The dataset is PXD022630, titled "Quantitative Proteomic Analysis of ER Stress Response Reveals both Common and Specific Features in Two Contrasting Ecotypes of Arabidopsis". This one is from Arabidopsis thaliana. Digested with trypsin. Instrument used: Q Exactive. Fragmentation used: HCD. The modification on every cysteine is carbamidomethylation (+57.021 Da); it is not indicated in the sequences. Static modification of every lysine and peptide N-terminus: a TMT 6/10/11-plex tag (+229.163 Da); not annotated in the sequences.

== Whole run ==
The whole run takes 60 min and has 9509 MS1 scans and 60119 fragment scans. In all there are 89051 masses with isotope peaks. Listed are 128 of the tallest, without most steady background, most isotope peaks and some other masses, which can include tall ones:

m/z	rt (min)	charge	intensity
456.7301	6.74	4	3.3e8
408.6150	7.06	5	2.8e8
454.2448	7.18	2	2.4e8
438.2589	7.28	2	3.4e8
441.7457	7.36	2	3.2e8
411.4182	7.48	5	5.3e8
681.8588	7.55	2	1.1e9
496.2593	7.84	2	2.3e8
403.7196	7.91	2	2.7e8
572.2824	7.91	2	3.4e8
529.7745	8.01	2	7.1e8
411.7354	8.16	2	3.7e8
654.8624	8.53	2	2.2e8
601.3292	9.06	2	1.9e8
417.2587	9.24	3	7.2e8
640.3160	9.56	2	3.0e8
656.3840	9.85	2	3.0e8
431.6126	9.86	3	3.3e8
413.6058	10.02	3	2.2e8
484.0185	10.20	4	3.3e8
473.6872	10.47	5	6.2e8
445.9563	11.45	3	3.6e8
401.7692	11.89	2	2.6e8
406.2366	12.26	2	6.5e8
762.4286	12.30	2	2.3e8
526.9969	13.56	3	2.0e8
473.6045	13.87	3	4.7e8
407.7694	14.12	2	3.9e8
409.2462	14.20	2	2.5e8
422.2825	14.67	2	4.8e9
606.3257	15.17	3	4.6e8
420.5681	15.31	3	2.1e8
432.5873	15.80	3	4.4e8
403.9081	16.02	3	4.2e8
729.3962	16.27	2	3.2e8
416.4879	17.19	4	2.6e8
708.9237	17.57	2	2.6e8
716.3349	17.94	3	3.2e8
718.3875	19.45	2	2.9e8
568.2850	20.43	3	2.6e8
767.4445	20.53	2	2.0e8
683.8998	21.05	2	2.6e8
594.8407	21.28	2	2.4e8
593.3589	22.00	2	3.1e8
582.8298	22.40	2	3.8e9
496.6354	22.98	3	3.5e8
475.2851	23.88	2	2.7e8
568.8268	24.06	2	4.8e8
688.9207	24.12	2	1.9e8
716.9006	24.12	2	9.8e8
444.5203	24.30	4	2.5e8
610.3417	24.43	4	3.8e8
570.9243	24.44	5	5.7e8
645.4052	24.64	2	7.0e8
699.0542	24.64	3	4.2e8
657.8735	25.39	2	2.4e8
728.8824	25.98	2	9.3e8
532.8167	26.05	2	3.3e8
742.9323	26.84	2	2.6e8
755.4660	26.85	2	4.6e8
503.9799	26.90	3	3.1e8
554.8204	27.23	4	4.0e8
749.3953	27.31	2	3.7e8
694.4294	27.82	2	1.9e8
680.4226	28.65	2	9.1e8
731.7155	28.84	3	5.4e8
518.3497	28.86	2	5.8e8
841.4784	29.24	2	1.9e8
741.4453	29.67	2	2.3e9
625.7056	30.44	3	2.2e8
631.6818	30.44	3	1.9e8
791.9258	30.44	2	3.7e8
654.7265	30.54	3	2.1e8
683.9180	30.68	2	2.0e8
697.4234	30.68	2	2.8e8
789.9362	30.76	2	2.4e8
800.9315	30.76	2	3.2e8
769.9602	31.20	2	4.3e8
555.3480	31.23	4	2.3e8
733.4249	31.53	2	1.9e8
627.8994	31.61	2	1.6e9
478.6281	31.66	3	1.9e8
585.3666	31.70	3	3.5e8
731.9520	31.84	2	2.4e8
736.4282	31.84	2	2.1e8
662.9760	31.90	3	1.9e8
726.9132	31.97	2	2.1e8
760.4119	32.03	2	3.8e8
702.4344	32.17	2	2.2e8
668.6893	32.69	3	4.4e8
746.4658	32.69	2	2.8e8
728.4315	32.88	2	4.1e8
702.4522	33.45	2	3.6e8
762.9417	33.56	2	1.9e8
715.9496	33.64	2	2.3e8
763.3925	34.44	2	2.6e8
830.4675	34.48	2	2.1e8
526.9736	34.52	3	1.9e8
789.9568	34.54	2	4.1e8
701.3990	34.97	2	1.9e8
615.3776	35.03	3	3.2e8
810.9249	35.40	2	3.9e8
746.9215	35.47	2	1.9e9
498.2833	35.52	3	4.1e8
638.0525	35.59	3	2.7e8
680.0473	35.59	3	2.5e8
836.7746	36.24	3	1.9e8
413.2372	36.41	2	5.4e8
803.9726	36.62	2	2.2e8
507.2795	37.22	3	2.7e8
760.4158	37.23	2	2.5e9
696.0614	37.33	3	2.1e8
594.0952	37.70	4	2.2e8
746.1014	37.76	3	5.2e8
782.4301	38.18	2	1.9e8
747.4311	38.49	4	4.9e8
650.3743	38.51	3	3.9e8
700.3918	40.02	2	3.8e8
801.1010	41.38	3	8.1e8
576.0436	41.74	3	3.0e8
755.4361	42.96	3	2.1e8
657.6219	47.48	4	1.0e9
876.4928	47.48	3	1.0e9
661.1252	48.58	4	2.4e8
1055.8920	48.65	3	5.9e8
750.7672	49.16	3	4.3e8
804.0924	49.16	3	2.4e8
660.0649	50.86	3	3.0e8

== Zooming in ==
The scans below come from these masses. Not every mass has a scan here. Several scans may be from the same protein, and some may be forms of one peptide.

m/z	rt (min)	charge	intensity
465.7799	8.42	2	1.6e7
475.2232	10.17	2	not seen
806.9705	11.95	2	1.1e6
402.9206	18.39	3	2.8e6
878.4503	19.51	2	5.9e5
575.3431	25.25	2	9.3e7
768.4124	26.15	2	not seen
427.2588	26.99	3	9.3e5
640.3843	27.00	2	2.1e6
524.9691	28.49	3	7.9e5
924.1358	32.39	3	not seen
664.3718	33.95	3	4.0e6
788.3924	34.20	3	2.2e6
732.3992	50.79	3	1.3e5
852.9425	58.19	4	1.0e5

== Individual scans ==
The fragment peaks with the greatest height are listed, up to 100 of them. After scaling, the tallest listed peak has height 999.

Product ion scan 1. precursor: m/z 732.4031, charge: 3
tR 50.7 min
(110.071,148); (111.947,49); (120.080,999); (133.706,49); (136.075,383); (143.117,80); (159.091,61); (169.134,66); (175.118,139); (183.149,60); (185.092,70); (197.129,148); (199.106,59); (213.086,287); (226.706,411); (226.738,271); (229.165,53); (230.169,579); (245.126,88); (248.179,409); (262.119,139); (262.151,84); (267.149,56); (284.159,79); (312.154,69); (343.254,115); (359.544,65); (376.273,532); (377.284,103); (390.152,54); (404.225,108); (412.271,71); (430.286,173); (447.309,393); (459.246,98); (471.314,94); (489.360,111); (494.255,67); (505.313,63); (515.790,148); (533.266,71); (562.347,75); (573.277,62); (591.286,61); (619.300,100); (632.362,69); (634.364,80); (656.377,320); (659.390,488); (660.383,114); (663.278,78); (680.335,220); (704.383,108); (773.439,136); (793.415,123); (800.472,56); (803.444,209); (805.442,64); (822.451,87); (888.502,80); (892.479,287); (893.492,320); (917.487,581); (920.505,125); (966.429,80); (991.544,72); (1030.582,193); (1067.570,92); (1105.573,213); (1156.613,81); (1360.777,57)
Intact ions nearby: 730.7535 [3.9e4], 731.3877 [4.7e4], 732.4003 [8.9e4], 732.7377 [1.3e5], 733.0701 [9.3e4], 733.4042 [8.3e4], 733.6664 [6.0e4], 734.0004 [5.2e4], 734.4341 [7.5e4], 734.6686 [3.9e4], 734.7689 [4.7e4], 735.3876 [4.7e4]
Peaks accounted for: [(175.118, "y1 +R"), (262.151, "y2 +S"), (404.225, "y4 +AA"), (533.266, "y5 +E"), (680.335, "y6 +F"), (793.415, "y7 +L"), (892.479, "y8 +V"), (991.544, "y9 +V"), (343.254, "b1 +L"), (471.314, "b2 +Q"), (634.364, "b3 +Y"), (822.451, "b5 +TS"), (893.492, "b6 +A"), (1105.573, "b8 +PD"), (245.126, "y2-NH3"), (805.442, "b5-NH3"), (312.154, "internal PDV"), (120.080, "Imm-F"), (136.075, "Imm-Y"), (230.169, "tag ion")]
Top hit: LQYTSAPDVVVLFEAASR [highly likely, 90%]
Source protein: Probable plastid-lipid-associated protein 10, chloroplastic (PAP10, Q8W4F1)

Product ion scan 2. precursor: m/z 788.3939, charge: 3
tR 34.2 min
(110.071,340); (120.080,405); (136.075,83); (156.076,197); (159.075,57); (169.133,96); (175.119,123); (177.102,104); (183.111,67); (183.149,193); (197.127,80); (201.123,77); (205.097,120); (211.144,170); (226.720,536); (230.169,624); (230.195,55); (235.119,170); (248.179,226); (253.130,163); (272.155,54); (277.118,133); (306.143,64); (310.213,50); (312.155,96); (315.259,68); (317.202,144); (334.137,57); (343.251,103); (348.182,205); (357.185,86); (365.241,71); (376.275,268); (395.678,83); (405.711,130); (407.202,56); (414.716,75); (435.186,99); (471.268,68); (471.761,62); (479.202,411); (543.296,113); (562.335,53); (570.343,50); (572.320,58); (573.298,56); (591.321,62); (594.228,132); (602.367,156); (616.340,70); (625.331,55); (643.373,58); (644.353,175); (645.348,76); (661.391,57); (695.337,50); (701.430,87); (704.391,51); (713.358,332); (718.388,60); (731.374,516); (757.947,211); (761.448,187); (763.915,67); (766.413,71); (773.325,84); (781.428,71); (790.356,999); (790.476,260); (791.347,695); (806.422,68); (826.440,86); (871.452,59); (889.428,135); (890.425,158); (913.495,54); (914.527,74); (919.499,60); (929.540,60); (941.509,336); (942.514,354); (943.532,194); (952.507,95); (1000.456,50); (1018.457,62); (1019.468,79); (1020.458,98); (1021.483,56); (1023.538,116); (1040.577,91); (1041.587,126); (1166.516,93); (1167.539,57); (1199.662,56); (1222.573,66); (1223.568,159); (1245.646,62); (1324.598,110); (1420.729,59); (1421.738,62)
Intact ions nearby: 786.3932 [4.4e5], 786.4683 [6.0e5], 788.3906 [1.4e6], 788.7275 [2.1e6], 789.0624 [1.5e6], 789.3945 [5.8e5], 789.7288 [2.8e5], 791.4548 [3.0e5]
Peaks accounted for: [(175.119, "y1 +R"), (479.202, "y4 +CSG"), (594.228, "y5 +D"), (790.356, "y7 +PV"), (395.678, "y7++"), (889.428, "y8 +V"), (1018.457, "y9 +E"), (317.202, "b1 +S"), (543.296, "b3 +PE"), (731.374, "b5 +TS"), (941.509, "b7 +PI"), (1040.577, "b8 +V"), (773.325, "y7-NH3"), (1000.456, "y9-H2O"), (713.358, "b5-H2O"), (306.143, "internal TGF"), (310.213, "internal PIV"), (312.155, "internal PVD"), (334.137, "internal GFE"), (435.186, "internal TGFE"), (120.080, "Imm-F"), (230.169, "tag ion"), (791.347, "y7 isotope"), (942.514, "b7 isotope"), (943.532, "b7 2nd isotope"), (1019.468, "y9 isotope"), (1020.458, "y9 2nd isotope")]
Top hit: SPETSPIVTGFEVPVDCSGR [almost certain, 99%]
Source protein: Uncharacterized protein At2g46100 (O82358)

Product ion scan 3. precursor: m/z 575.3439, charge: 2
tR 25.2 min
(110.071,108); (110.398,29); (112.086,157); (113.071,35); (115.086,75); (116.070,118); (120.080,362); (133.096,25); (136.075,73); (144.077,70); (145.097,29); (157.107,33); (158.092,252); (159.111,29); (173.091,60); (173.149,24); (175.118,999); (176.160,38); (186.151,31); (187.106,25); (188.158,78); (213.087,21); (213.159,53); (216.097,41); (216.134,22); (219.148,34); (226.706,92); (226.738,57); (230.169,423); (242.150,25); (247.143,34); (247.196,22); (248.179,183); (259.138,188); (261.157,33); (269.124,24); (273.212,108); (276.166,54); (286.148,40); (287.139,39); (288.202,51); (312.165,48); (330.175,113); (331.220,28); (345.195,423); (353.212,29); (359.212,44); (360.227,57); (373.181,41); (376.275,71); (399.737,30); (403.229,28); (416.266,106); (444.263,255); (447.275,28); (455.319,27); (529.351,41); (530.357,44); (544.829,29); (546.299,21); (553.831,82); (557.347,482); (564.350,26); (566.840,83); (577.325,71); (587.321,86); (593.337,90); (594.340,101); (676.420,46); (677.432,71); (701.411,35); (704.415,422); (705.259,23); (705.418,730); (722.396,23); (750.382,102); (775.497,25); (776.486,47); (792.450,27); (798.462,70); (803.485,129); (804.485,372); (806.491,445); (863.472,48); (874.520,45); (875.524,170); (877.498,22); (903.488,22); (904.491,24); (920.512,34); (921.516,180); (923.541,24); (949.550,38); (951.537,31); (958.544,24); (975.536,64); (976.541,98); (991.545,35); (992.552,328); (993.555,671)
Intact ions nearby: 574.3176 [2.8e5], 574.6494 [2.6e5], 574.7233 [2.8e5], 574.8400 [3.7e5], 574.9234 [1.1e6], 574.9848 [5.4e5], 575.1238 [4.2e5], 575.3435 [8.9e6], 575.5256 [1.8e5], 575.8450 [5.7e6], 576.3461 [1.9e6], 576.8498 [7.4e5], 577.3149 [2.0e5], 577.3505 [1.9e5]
Peaks accounted for: [(175.118, "y1 +R"), (276.166, "y2 +T"), (593.337, "y5 +FVA"), (345.195, "b1 +D"), (444.263, "b2 +V"), (557.347, "b3 +I"), (704.415, "b4 +F"), (803.485, "b5 +V"), (874.520, "b6 +A"), (157.107, "y1-H2O"), (158.092, "y1-NH3"), (259.138, "y2-NH3"), (330.175, "y3-NH3"), (416.266, "a2"), (529.351, "a3"), (676.420, "a4"), (775.497, "a5"), (360.227, "internal VIF"), (112.086, "Imm-R-NH3"), (120.080, "Imm-F"), (230.169, "tag ion")]
Top hit: DVIFVATR [almost certain, 99%]
Source protein: Small ribosomal subunit protein eS7y (RPS7B, Q9M885)

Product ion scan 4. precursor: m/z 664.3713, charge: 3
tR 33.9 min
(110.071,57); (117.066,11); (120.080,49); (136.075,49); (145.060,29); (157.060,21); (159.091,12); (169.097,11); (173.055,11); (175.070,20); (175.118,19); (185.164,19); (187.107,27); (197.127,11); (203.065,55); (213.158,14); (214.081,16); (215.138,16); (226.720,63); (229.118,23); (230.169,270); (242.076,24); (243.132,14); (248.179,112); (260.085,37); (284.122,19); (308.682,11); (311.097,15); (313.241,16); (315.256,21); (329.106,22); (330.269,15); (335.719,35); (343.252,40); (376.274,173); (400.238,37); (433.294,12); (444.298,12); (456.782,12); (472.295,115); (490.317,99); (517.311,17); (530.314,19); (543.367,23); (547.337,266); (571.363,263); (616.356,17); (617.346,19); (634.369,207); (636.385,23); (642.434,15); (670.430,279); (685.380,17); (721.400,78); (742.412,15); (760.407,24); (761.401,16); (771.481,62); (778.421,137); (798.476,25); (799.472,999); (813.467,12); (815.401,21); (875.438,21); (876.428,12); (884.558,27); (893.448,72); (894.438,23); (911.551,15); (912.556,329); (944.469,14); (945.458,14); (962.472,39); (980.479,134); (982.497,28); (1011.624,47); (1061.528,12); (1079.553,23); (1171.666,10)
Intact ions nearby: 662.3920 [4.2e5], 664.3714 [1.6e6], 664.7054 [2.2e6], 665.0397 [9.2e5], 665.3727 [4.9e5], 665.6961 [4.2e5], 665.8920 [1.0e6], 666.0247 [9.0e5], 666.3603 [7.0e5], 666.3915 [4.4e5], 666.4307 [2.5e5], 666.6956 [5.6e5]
Peaks accounted for: [(376.274, "y1 +K"), (490.317, "y2 +N"), (547.337, "y3 +G"), (634.369, "y4 +S"), (721.400, "y5 +S"), (778.421, "y6 +G"), (893.448, "y7 +D"), (980.479, "y8 +S"), (1079.553, "y9 +V"), (760.407, "y13++"), (343.252, "b1 +I"), (472.295, "b2 +E"), (571.363, "b3 +V"), (670.430, "b4 +V"), (799.472, "b5 +E"), (912.556, "b6 +I"), (1011.624, "b7 +V"), (530.314, "y3-NH3"), (616.356, "y4-H2O"), (617.346, "y4-NH3"), (308.682, "y4-H2O++"), (761.401, "y6-NH3"), (875.438, "y7-H2O"), (876.428, "y7-NH3"), (962.472, "y8-H2O"), (1061.528, "y9-H2O"), (315.256, "a1"), (444.298, "a2"), (543.367, "a3"), (642.434, "a4"), (771.481, "a5"), (884.558, "a6"), (117.066, "internal GS-CO"), (145.060, "internal GS"), (157.060, "internal SS-H2O"), (169.097, "internal VS-H2O"), (173.055, "internal DG"), (175.070, "internal SS"), (185.164, "internal IV-CO"), (187.107, "internal VS"), (203.065, "internal SD"), (213.158, "internal IV"), (215.138, "internal EI-CO"), (229.118, "internal EV"), (242.076, "internal SDG-H2O"), (243.132, "internal EI"), (260.085, "internal SDG"), (230.169, "tag ion"), (894.438, "y7 isotope")]
Top hit: IEVVEIVSDGSSGNK [almost certain, 99%]
Source protein: Phosphopantetheine adenylyltransferase (COAD, Q9ZPV8)

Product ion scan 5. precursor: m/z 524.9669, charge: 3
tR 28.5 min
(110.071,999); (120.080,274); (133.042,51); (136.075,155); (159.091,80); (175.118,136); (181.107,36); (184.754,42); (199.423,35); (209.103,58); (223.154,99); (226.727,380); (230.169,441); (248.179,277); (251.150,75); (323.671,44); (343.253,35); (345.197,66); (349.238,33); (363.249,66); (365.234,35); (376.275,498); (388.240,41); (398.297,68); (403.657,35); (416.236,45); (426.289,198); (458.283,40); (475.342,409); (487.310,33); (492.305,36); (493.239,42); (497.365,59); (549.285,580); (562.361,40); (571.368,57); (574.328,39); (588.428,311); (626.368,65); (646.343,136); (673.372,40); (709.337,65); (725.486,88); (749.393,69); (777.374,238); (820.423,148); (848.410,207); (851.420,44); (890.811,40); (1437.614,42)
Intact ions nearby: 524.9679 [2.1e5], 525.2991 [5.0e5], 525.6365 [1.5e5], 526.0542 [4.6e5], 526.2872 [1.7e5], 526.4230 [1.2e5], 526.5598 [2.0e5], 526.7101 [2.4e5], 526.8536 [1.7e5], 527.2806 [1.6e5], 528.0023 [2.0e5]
Peaks accounted for: [(376.275, "y1 +K"), (475.342, "y2 +V"), (588.428, "y3 +L"), (725.486, "y4 +H"), (363.249, "y4++"), (549.285, "b3 +FGD"), (646.343, "b4 +P"), (777.374, "b5 +M"), (848.410, "b6 +A"), (493.239, "b7++ +H"), (349.238, "a1"), (749.393, "a5"), (820.423, "a6"), (181.107, "internal AH-CO"), (209.103, "internal AH"), (223.154, "internal HL-CO"), (251.150, "internal HL"), (110.071, "Imm-H"), (120.080, "Imm-F"), (230.169, "tag ion")]
Top hit: FGDPMAHLVK [almost certain, 99%]
Source protein: At1g31870 (BUD13, Q9C6S8)

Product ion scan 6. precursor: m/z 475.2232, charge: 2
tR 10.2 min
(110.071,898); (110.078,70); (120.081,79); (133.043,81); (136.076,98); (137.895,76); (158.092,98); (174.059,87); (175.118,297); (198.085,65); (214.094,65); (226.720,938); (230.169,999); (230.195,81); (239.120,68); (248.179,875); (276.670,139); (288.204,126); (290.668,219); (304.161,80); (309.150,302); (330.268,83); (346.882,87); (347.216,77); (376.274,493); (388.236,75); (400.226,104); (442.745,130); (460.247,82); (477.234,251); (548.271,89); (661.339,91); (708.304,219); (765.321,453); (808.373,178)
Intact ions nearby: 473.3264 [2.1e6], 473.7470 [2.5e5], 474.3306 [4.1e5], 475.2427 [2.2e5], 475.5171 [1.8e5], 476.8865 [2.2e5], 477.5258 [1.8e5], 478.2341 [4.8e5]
Peaks accounted for: -
Top hit: unassigned

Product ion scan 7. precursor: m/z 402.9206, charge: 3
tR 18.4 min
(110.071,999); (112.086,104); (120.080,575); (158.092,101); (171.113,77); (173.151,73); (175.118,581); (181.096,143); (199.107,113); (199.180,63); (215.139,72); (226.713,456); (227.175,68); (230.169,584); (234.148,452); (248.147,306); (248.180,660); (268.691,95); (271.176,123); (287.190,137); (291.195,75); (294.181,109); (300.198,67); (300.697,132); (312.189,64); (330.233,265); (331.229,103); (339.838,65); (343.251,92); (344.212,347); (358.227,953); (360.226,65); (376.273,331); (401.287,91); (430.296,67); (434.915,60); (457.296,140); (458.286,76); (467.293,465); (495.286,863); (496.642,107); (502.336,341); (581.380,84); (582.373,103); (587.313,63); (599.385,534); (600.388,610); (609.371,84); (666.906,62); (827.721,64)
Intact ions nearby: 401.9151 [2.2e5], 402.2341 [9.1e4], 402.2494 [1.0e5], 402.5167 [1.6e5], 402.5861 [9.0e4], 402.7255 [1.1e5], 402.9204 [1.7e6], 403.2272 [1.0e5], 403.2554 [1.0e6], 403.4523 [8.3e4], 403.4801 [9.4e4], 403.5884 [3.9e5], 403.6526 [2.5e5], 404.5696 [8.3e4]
Peaks accounted for: [(175.118, "y1 +R"), (401.287, "y3 +LL"), (502.336, "y4 +T"), (599.385, "y5 +P"), (300.198, "y5++"), (287.190, "b1 +G"), (358.227, "b2 +A"), (495.286, "b3 +H"), (248.147, "b3++"), (158.092, "y1-NH3"), (271.176, "y2-NH3"), (581.380, "y5-H2O"), (344.212, "b5-H2O++"), (330.233, "a2"), (467.293, "a3"), (171.113, "internal PT-CO"), (181.096, "internal PT-H2O"), (199.107, "internal PT"), (199.180, "internal LL-CO"), (215.139, "internal TL"), (227.175, "internal LL"), (294.181, "internal IPT-H2O"), (312.189, "internal IPT"), (110.071, "Imm-H"), (112.086, "Imm-R-NH3"), (230.169, "tag ion")]
Top hit: GAHIPTLLR [almost certain, 99%]
Source protein: Purine-uracil permease NCS1 (NCS1, Q9LZD0)

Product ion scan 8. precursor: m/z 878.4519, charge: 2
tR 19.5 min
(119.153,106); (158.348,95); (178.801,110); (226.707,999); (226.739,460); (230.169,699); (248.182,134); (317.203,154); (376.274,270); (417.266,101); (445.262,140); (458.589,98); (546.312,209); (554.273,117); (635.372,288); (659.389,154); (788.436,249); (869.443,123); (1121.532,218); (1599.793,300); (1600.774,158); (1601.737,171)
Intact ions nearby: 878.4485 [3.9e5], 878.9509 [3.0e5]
Peaks accounted for: [(376.274, "y1 +K"), (635.372, "y3 +CV"), (317.203, "b1 +S"), (445.262, "b2 +Q"), (546.312, "b3 +T"), (659.389, "b4 +L"), (788.436, "b5 +E"), (1121.532, "b8 +SMD"), (417.266, "a2"), (869.443, "parent-H2O++"), (230.169, "tag ion")]
Top hit: SQTLESMDCVK [almost certain, 99%]
Source protein: 1-aminocyclopropane-1-carboxylate oxidase homolog 12 (At5g59540, Q9LTH7)

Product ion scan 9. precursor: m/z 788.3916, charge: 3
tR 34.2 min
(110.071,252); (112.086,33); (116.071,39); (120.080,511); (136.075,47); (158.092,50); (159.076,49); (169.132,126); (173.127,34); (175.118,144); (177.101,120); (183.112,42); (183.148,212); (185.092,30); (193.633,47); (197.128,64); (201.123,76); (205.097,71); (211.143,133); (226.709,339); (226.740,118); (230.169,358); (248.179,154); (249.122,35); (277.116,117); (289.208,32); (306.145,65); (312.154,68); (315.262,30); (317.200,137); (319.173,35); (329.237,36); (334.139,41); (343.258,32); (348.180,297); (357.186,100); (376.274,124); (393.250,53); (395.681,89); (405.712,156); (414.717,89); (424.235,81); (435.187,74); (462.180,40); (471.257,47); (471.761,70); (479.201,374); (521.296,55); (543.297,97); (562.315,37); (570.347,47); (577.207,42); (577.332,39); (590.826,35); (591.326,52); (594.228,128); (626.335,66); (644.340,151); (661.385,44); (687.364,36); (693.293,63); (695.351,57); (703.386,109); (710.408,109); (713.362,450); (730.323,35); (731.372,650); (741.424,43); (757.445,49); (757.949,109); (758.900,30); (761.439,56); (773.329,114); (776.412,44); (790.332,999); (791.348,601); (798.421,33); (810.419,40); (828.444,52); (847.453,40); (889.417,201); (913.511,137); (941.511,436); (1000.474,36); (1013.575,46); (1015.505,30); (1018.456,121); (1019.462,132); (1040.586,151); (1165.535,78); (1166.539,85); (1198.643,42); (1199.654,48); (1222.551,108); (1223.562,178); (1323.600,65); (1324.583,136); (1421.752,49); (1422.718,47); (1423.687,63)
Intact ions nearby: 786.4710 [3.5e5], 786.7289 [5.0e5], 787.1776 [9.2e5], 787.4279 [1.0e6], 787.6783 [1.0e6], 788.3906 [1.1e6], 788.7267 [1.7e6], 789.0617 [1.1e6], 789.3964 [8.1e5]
The same precursor as scan 2 and at about the same time. Recurring here: that scan's b7, b8, y1, y4, y5, y7++, y8 and y9.
Peaks accounted for: [(175.118, "y1 +R"), (319.173, "y3 +SG"), (479.201, "y4 +C"), (594.228, "y5 +D"), (693.293, "y6 +V"), (790.332, "y7 +P"), (395.681, "y7++"), (889.417, "y8 +V"), (1018.456, "y9 +E"), (1165.535, "y10 +F"), (1222.551, "y11 +G"), (1323.600, "y12 +T"), (317.200, "b1 +S"), (543.297, "b3 +PE"), (644.340, "b4 +T"), (731.372, "b5 +S"), (828.444, "b6 +P"), (941.511, "b7 +I"), (1040.586, "b8 +V"), (1198.643, "b10 +TG"), (158.092, "y1-NH3"), (462.180, "y4-NH3"), (577.207, "y5-NH3"), (773.329, "y7-NH3"), (626.335, "b4-H2O"), (713.362, "b5-H2O"), (810.419, "b6-H2O"), (289.208, "a1"), (703.386, "a5"), (913.511, "a7"), (159.076, "internal TG"), (169.132, "internal VP-CO"), (173.127, "internal VT-CO"), (177.101, "internal GF-CO"), (183.112, "internal VT-H2O"), (183.148, "internal PI-CO"), (185.092, "internal SP"), (197.128, "internal VP"), (201.123, "internal VT"), (205.097, "internal GF"), (211.143, "internal PI"), (249.122, "internal FE-CO"), (277.116, "internal FE"), (306.145, "internal TGF"), (312.154, "internal PVD"), (334.139, "internal GFE"), (435.187, "internal TGFE"), (112.086, "Imm-R-NH3"), (120.080, "Imm-F"), (230.169, "tag ion"), (791.348, "y7 isotope"), (1019.462, "y9 isotope"), (1166.539, "y10 isotope"), (1199.654, "b10 isotope")]
Top hit: SPETSPIVTGFEVPVDCSGR [almost certain, 99%]
Source protein: Uncharacterized protein At2g46100 (O82358)

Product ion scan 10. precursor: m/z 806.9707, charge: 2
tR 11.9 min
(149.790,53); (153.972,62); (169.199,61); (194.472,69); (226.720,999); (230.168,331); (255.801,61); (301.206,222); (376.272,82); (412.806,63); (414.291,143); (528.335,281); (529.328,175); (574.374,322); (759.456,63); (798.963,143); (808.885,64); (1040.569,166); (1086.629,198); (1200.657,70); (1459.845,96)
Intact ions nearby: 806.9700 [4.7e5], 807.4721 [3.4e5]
Peaks accounted for: -
Top hit: none found

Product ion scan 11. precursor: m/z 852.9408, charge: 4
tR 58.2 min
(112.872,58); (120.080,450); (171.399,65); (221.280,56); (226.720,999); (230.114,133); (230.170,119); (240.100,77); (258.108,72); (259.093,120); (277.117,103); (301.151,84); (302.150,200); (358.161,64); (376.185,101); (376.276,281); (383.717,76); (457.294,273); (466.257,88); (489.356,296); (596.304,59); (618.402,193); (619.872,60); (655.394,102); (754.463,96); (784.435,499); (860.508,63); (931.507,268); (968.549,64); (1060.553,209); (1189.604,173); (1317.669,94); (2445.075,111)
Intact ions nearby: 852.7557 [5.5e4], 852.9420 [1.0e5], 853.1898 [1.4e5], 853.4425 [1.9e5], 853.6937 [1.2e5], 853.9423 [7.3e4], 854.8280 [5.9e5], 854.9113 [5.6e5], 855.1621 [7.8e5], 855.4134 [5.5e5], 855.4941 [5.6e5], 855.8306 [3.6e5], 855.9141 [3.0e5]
Peaks accounted for: [(376.276, "y1 +K"), (489.356, "y2 +L"), (618.402, "y3 +E"), (860.508, "y5 +NQ"), (457.294, "b3 +GVA"), (655.394, "b5 +PT"), (784.435, "b6 +E"), (931.507, "b7 +F"), (1060.553, "b8 +E"), (1189.604, "b9 +E"), (1317.669, "b10 +Q"), (230.114, "internal TQ"), (240.100, "internal EQ-H2O"), (258.108, "internal EQ"), (259.093, "internal EE"), (277.117, "internal EF"), (301.151, "internal TQA"), (358.161, "internal DLE"), (376.185, "internal LFD"), (120.080, "Imm-F"), (230.170, "tag ion")]
Top hit: GVAPTEFEEQVTQALFDLENTNQELK [highly likely, 90%]
Source protein: Small ribosomal subunit protein eS7y (RPS7B, Q9M885)

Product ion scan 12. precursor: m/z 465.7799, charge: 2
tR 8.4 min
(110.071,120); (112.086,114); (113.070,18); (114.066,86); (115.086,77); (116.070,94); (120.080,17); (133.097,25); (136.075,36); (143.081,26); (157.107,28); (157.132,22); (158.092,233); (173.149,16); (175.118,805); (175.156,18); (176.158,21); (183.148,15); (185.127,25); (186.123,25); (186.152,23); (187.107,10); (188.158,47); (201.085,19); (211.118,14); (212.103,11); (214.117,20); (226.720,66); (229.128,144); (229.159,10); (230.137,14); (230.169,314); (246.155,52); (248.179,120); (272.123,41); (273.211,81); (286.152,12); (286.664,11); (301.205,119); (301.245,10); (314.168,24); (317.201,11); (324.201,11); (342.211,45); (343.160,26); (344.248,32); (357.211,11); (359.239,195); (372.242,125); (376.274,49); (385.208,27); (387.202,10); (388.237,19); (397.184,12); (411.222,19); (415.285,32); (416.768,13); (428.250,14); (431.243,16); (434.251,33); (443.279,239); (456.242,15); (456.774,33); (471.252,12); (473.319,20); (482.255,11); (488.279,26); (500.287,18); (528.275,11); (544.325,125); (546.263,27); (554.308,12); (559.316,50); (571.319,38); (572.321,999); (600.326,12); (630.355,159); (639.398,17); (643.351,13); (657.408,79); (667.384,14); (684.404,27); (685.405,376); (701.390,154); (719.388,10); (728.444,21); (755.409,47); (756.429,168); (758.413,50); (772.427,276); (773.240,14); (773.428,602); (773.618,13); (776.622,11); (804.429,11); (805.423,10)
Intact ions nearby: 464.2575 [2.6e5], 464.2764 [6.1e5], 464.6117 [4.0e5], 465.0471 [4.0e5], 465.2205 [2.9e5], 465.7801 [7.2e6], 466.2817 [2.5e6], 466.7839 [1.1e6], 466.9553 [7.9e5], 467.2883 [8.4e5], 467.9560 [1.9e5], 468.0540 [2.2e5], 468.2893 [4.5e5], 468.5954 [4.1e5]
Peaks accounted for: [(175.118, "y1 +R"), (246.155, "y2 +A"), (359.239, "y3 +L"), (488.279, "y4 +E"), (559.316, "y5 +A"), (630.355, "y6 +A"), (301.205, "b1 +A"), (372.242, "b2 +A"), (443.279, "b3 +A"), (572.321, "b4 +E"), (685.405, "b5 +L"), (157.107, "y1-H2O"), (158.092, "y1-NH3"), (229.128, "y2-NH3"), (342.211, "y3-NH3"), (471.252, "y4-NH3"), (554.308, "b4-H2O"), (273.211, "a1"), (344.248, "a2"), (415.285, "a3"), (544.325, "a4"), (657.408, "a5"), (456.774, "parent-H2O++"), (115.086, "internal AA-CO"), (143.081, "internal AA"), (157.132, "internal LA-CO"), (185.127, "internal LA"), (201.085, "internal AE"), (272.123, "internal AAE"), (314.168, "internal AEL"), (385.208, "internal AAEL"), (112.086, "Imm-R-NH3"), (230.169, "tag ion")]
Top hit: AAAELAR [almost certain, 99%]
Source protein: Phosphopantetheine adenylyltransferase (COAD, Q9ZPV8)

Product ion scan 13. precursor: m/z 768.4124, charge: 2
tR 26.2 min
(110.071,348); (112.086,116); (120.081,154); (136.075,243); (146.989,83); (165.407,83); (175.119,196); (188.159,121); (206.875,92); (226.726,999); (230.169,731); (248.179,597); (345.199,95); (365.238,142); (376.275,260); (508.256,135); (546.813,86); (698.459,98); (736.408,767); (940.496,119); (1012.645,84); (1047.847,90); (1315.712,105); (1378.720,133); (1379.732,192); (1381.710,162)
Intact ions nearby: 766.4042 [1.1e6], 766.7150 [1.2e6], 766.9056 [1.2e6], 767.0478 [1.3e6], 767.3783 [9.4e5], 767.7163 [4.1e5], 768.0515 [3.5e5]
Peaks accounted for: -
Top hit: unknown

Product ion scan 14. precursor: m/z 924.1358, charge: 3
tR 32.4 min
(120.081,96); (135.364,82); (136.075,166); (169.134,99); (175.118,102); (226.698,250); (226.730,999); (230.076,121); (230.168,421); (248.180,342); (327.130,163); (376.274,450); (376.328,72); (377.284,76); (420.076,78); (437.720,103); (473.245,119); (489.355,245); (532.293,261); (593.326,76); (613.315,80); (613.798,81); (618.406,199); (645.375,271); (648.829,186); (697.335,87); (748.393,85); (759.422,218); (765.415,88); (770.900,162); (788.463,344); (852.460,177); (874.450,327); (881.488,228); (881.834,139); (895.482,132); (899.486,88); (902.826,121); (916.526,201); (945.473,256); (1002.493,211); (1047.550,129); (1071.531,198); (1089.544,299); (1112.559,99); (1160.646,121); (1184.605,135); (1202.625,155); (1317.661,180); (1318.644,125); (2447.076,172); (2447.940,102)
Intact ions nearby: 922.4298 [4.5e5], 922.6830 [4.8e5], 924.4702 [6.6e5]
Peaks accounted for: [(376.274, "y1 +K"), (489.355, "y2 +L"), (618.406, "y3 +E"), (765.415, "y4 +M[Oxidation]"), (852.460, "y5 +S"), (532.293, "b3 +SSQ"), (645.375, "b4 +I"), (759.422, "b5 +N"), (874.450, "b6 +D"), (945.473, "b7 +A"), (1002.493, "b8 +G"), (1089.544, "b9 +S"), (1202.625, "b10 +I"), (1317.661, "b11 +D"), (748.393, "y4-NH3"), (788.463, "y5-CH4SO"), (916.526, "y6-CH4SO"), (1160.646, "y8-CH4SO"), (1071.531, "b9-H2O"), (1184.605, "b10-H2O"), (230.168, "tag ion"), (377.284, "y1 isotope"), (1318.644, "b11 isotope")]
Top hit: SSQINDAGSIDQTLMQSM[Oxidation]ELK [almost certain, 98%]
Source protein: Protein BOLA4, chloroplastic/mitochondrial (BOLA4, Q9LF68)

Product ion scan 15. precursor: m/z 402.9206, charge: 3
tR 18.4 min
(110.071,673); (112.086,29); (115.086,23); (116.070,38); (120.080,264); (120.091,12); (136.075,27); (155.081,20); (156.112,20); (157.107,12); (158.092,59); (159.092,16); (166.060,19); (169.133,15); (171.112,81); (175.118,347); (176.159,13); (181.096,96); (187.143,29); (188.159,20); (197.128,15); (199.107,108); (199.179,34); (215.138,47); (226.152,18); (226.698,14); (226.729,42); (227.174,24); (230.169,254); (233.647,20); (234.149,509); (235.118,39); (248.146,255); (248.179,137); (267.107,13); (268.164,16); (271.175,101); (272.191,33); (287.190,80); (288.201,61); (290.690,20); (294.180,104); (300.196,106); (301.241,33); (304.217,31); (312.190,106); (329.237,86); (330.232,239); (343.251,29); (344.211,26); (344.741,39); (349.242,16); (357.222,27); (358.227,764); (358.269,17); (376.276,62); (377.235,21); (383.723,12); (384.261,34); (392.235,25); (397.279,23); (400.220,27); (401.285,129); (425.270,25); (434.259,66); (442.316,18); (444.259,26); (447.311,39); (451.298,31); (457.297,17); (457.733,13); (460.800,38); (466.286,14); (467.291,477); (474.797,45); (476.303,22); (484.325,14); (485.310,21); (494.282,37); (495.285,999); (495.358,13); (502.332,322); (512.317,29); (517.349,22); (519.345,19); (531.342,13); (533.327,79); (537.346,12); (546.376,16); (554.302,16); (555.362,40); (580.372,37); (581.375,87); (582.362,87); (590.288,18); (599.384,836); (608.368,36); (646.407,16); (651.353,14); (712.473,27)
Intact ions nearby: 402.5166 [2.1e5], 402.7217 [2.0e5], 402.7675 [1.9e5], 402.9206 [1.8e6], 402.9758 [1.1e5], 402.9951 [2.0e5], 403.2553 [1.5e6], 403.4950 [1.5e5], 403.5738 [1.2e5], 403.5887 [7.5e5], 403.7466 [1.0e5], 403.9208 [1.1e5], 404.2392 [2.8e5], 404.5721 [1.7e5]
Same precursor as scan 7 and at about the same time. Shared peaks include that scan's b2, b3, b3++, y1, y3, y4, y5 and y5++.
Peaks accounted for: [(175.118, "y1 +R"), (288.201, "y2 +L"), (401.285, "y3 +L"), (502.332, "y4 +T"), (599.384, "y5 +P"), (300.196, "y5++"), (712.473, "y6 +I"), (425.270, "y7++ +H"), (287.190, "b1 +G"), (358.227, "b2 +A"), (495.285, "b3 +H"), (248.146, "b3++"), (608.368, "b4 +I"), (157.107, "y1-H2O"), (158.092, "y1-NH3"), (271.175, "y2-NH3"), (384.261, "y3-NH3"), (484.325, "y4-H2O"), (485.310, "y4-NH3"), (581.375, "y5-H2O"), (582.362, "y5-NH3"), (344.211, "b5-H2O++"), (330.232, "a2"), (467.291, "a3"), (580.372, "a4"), (171.112, "internal PT-CO"), (181.096, "internal PT-H2O"), (187.143, "internal TL-CO"), (197.128, "internal TL-H2O"), (199.107, "internal PT"), (199.179, "internal LL-CO"), (215.138, "internal TL"), (227.174, "internal LL"), (294.180, "internal IPT-H2O"), (312.190, "internal IPT"), (110.071, "Imm-H"), (112.086, "Imm-R-NH3"), (230.169, "tag ion"), (159.092, "y1-NH3 isotope")]
Top hit: GAHIPTLLR [almost certain, 99%]
Source protein: Purine-uracil permease NCS1 (NCS1, Q9LZD0)

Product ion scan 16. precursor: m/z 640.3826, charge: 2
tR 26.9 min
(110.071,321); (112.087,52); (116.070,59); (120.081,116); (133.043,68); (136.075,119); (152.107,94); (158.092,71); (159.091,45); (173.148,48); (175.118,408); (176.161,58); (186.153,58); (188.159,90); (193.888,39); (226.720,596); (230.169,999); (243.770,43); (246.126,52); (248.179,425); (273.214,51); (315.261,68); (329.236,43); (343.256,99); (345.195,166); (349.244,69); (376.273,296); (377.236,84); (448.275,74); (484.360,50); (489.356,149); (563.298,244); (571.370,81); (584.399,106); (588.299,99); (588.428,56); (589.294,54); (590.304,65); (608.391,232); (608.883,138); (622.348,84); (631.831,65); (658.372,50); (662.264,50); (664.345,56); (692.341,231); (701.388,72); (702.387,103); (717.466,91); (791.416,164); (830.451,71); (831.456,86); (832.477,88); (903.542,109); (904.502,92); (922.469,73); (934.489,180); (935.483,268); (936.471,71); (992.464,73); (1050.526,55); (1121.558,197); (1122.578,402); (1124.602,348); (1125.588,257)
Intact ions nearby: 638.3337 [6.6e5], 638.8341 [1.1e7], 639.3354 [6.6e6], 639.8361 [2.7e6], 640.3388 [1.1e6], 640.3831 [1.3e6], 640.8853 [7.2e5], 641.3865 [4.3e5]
Peaks accounted for: [(376.273, "y1 +K"), (489.356, "y2 +L"), (588.428, "y3 +V"), (717.466, "y4 +E"), (832.477, "y5 +D"), (903.542, "y6 +A"), (377.236, "b1 +F"), (448.275, "b2 +A"), (563.298, "b3 +D"), (692.341, "b4 +E"), (791.416, "b5 +V"), (904.502, "b6 +L"), (349.244, "a1"), (664.345, "a4"), (120.081, "Imm-F"), (230.169, "tag ion")]
Top hit: FADEVLK [almost certain, 99%]
Source protein: Trafficking protein particle complex subunit (TRAPPC5, Q9FGU1)

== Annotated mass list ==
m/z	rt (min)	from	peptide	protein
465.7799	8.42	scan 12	AAAELAR	COAD
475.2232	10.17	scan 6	unknown	-
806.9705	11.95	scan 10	unknown	-
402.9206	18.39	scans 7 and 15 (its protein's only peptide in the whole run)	GAHIPTLLR	NCS1 (rests on one peptide)
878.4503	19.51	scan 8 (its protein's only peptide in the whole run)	SQTLESMDCVK	At5g59540 (rests on one peptide)
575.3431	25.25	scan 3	DVIFVATR	RPS7B
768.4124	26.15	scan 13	unknown	-
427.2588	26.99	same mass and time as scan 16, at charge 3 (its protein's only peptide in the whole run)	FADEVLK	TRAPPC5 (rests on one peptide)
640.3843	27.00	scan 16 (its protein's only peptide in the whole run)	FADEVLK	TRAPPC5 (rests on one peptide)
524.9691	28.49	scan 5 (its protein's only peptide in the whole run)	FGDPMAHLVK	BUD13 (rests on one peptide)
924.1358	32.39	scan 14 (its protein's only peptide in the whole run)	SSQINDAGSIDQTLMQSM[Oxidation]ELK	BOLA4 (rests on one peptide)
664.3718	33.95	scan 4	IEVVEIVSDGSSGNK	COAD
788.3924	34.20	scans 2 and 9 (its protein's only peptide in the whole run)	SPETSPIVTGFEVPVDCSGR	Uncharacterized protein At2g46100 (O82358) (rests on one peptide)
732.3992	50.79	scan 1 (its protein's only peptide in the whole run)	LQYTSAPDVVVLFEAASR	PAP10 (rests on one peptide)
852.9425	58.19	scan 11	GVAPTEFEEQVTQALFDLENTNQELK	RPS7B

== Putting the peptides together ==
- Scans 3 and 11: 2 peptides of Small ribosomal subunit protein eS7y (RPS7B, Q9M885). These scans cover residues 13-38 and 92-99 of its 191 residues.
- Scans 4 and 12: 2 peptides of Phosphopantetheine adenylyltransferase (COAD, Q9ZPV8). These scans cover residues 37-43 and 136-150 of its 176 residues.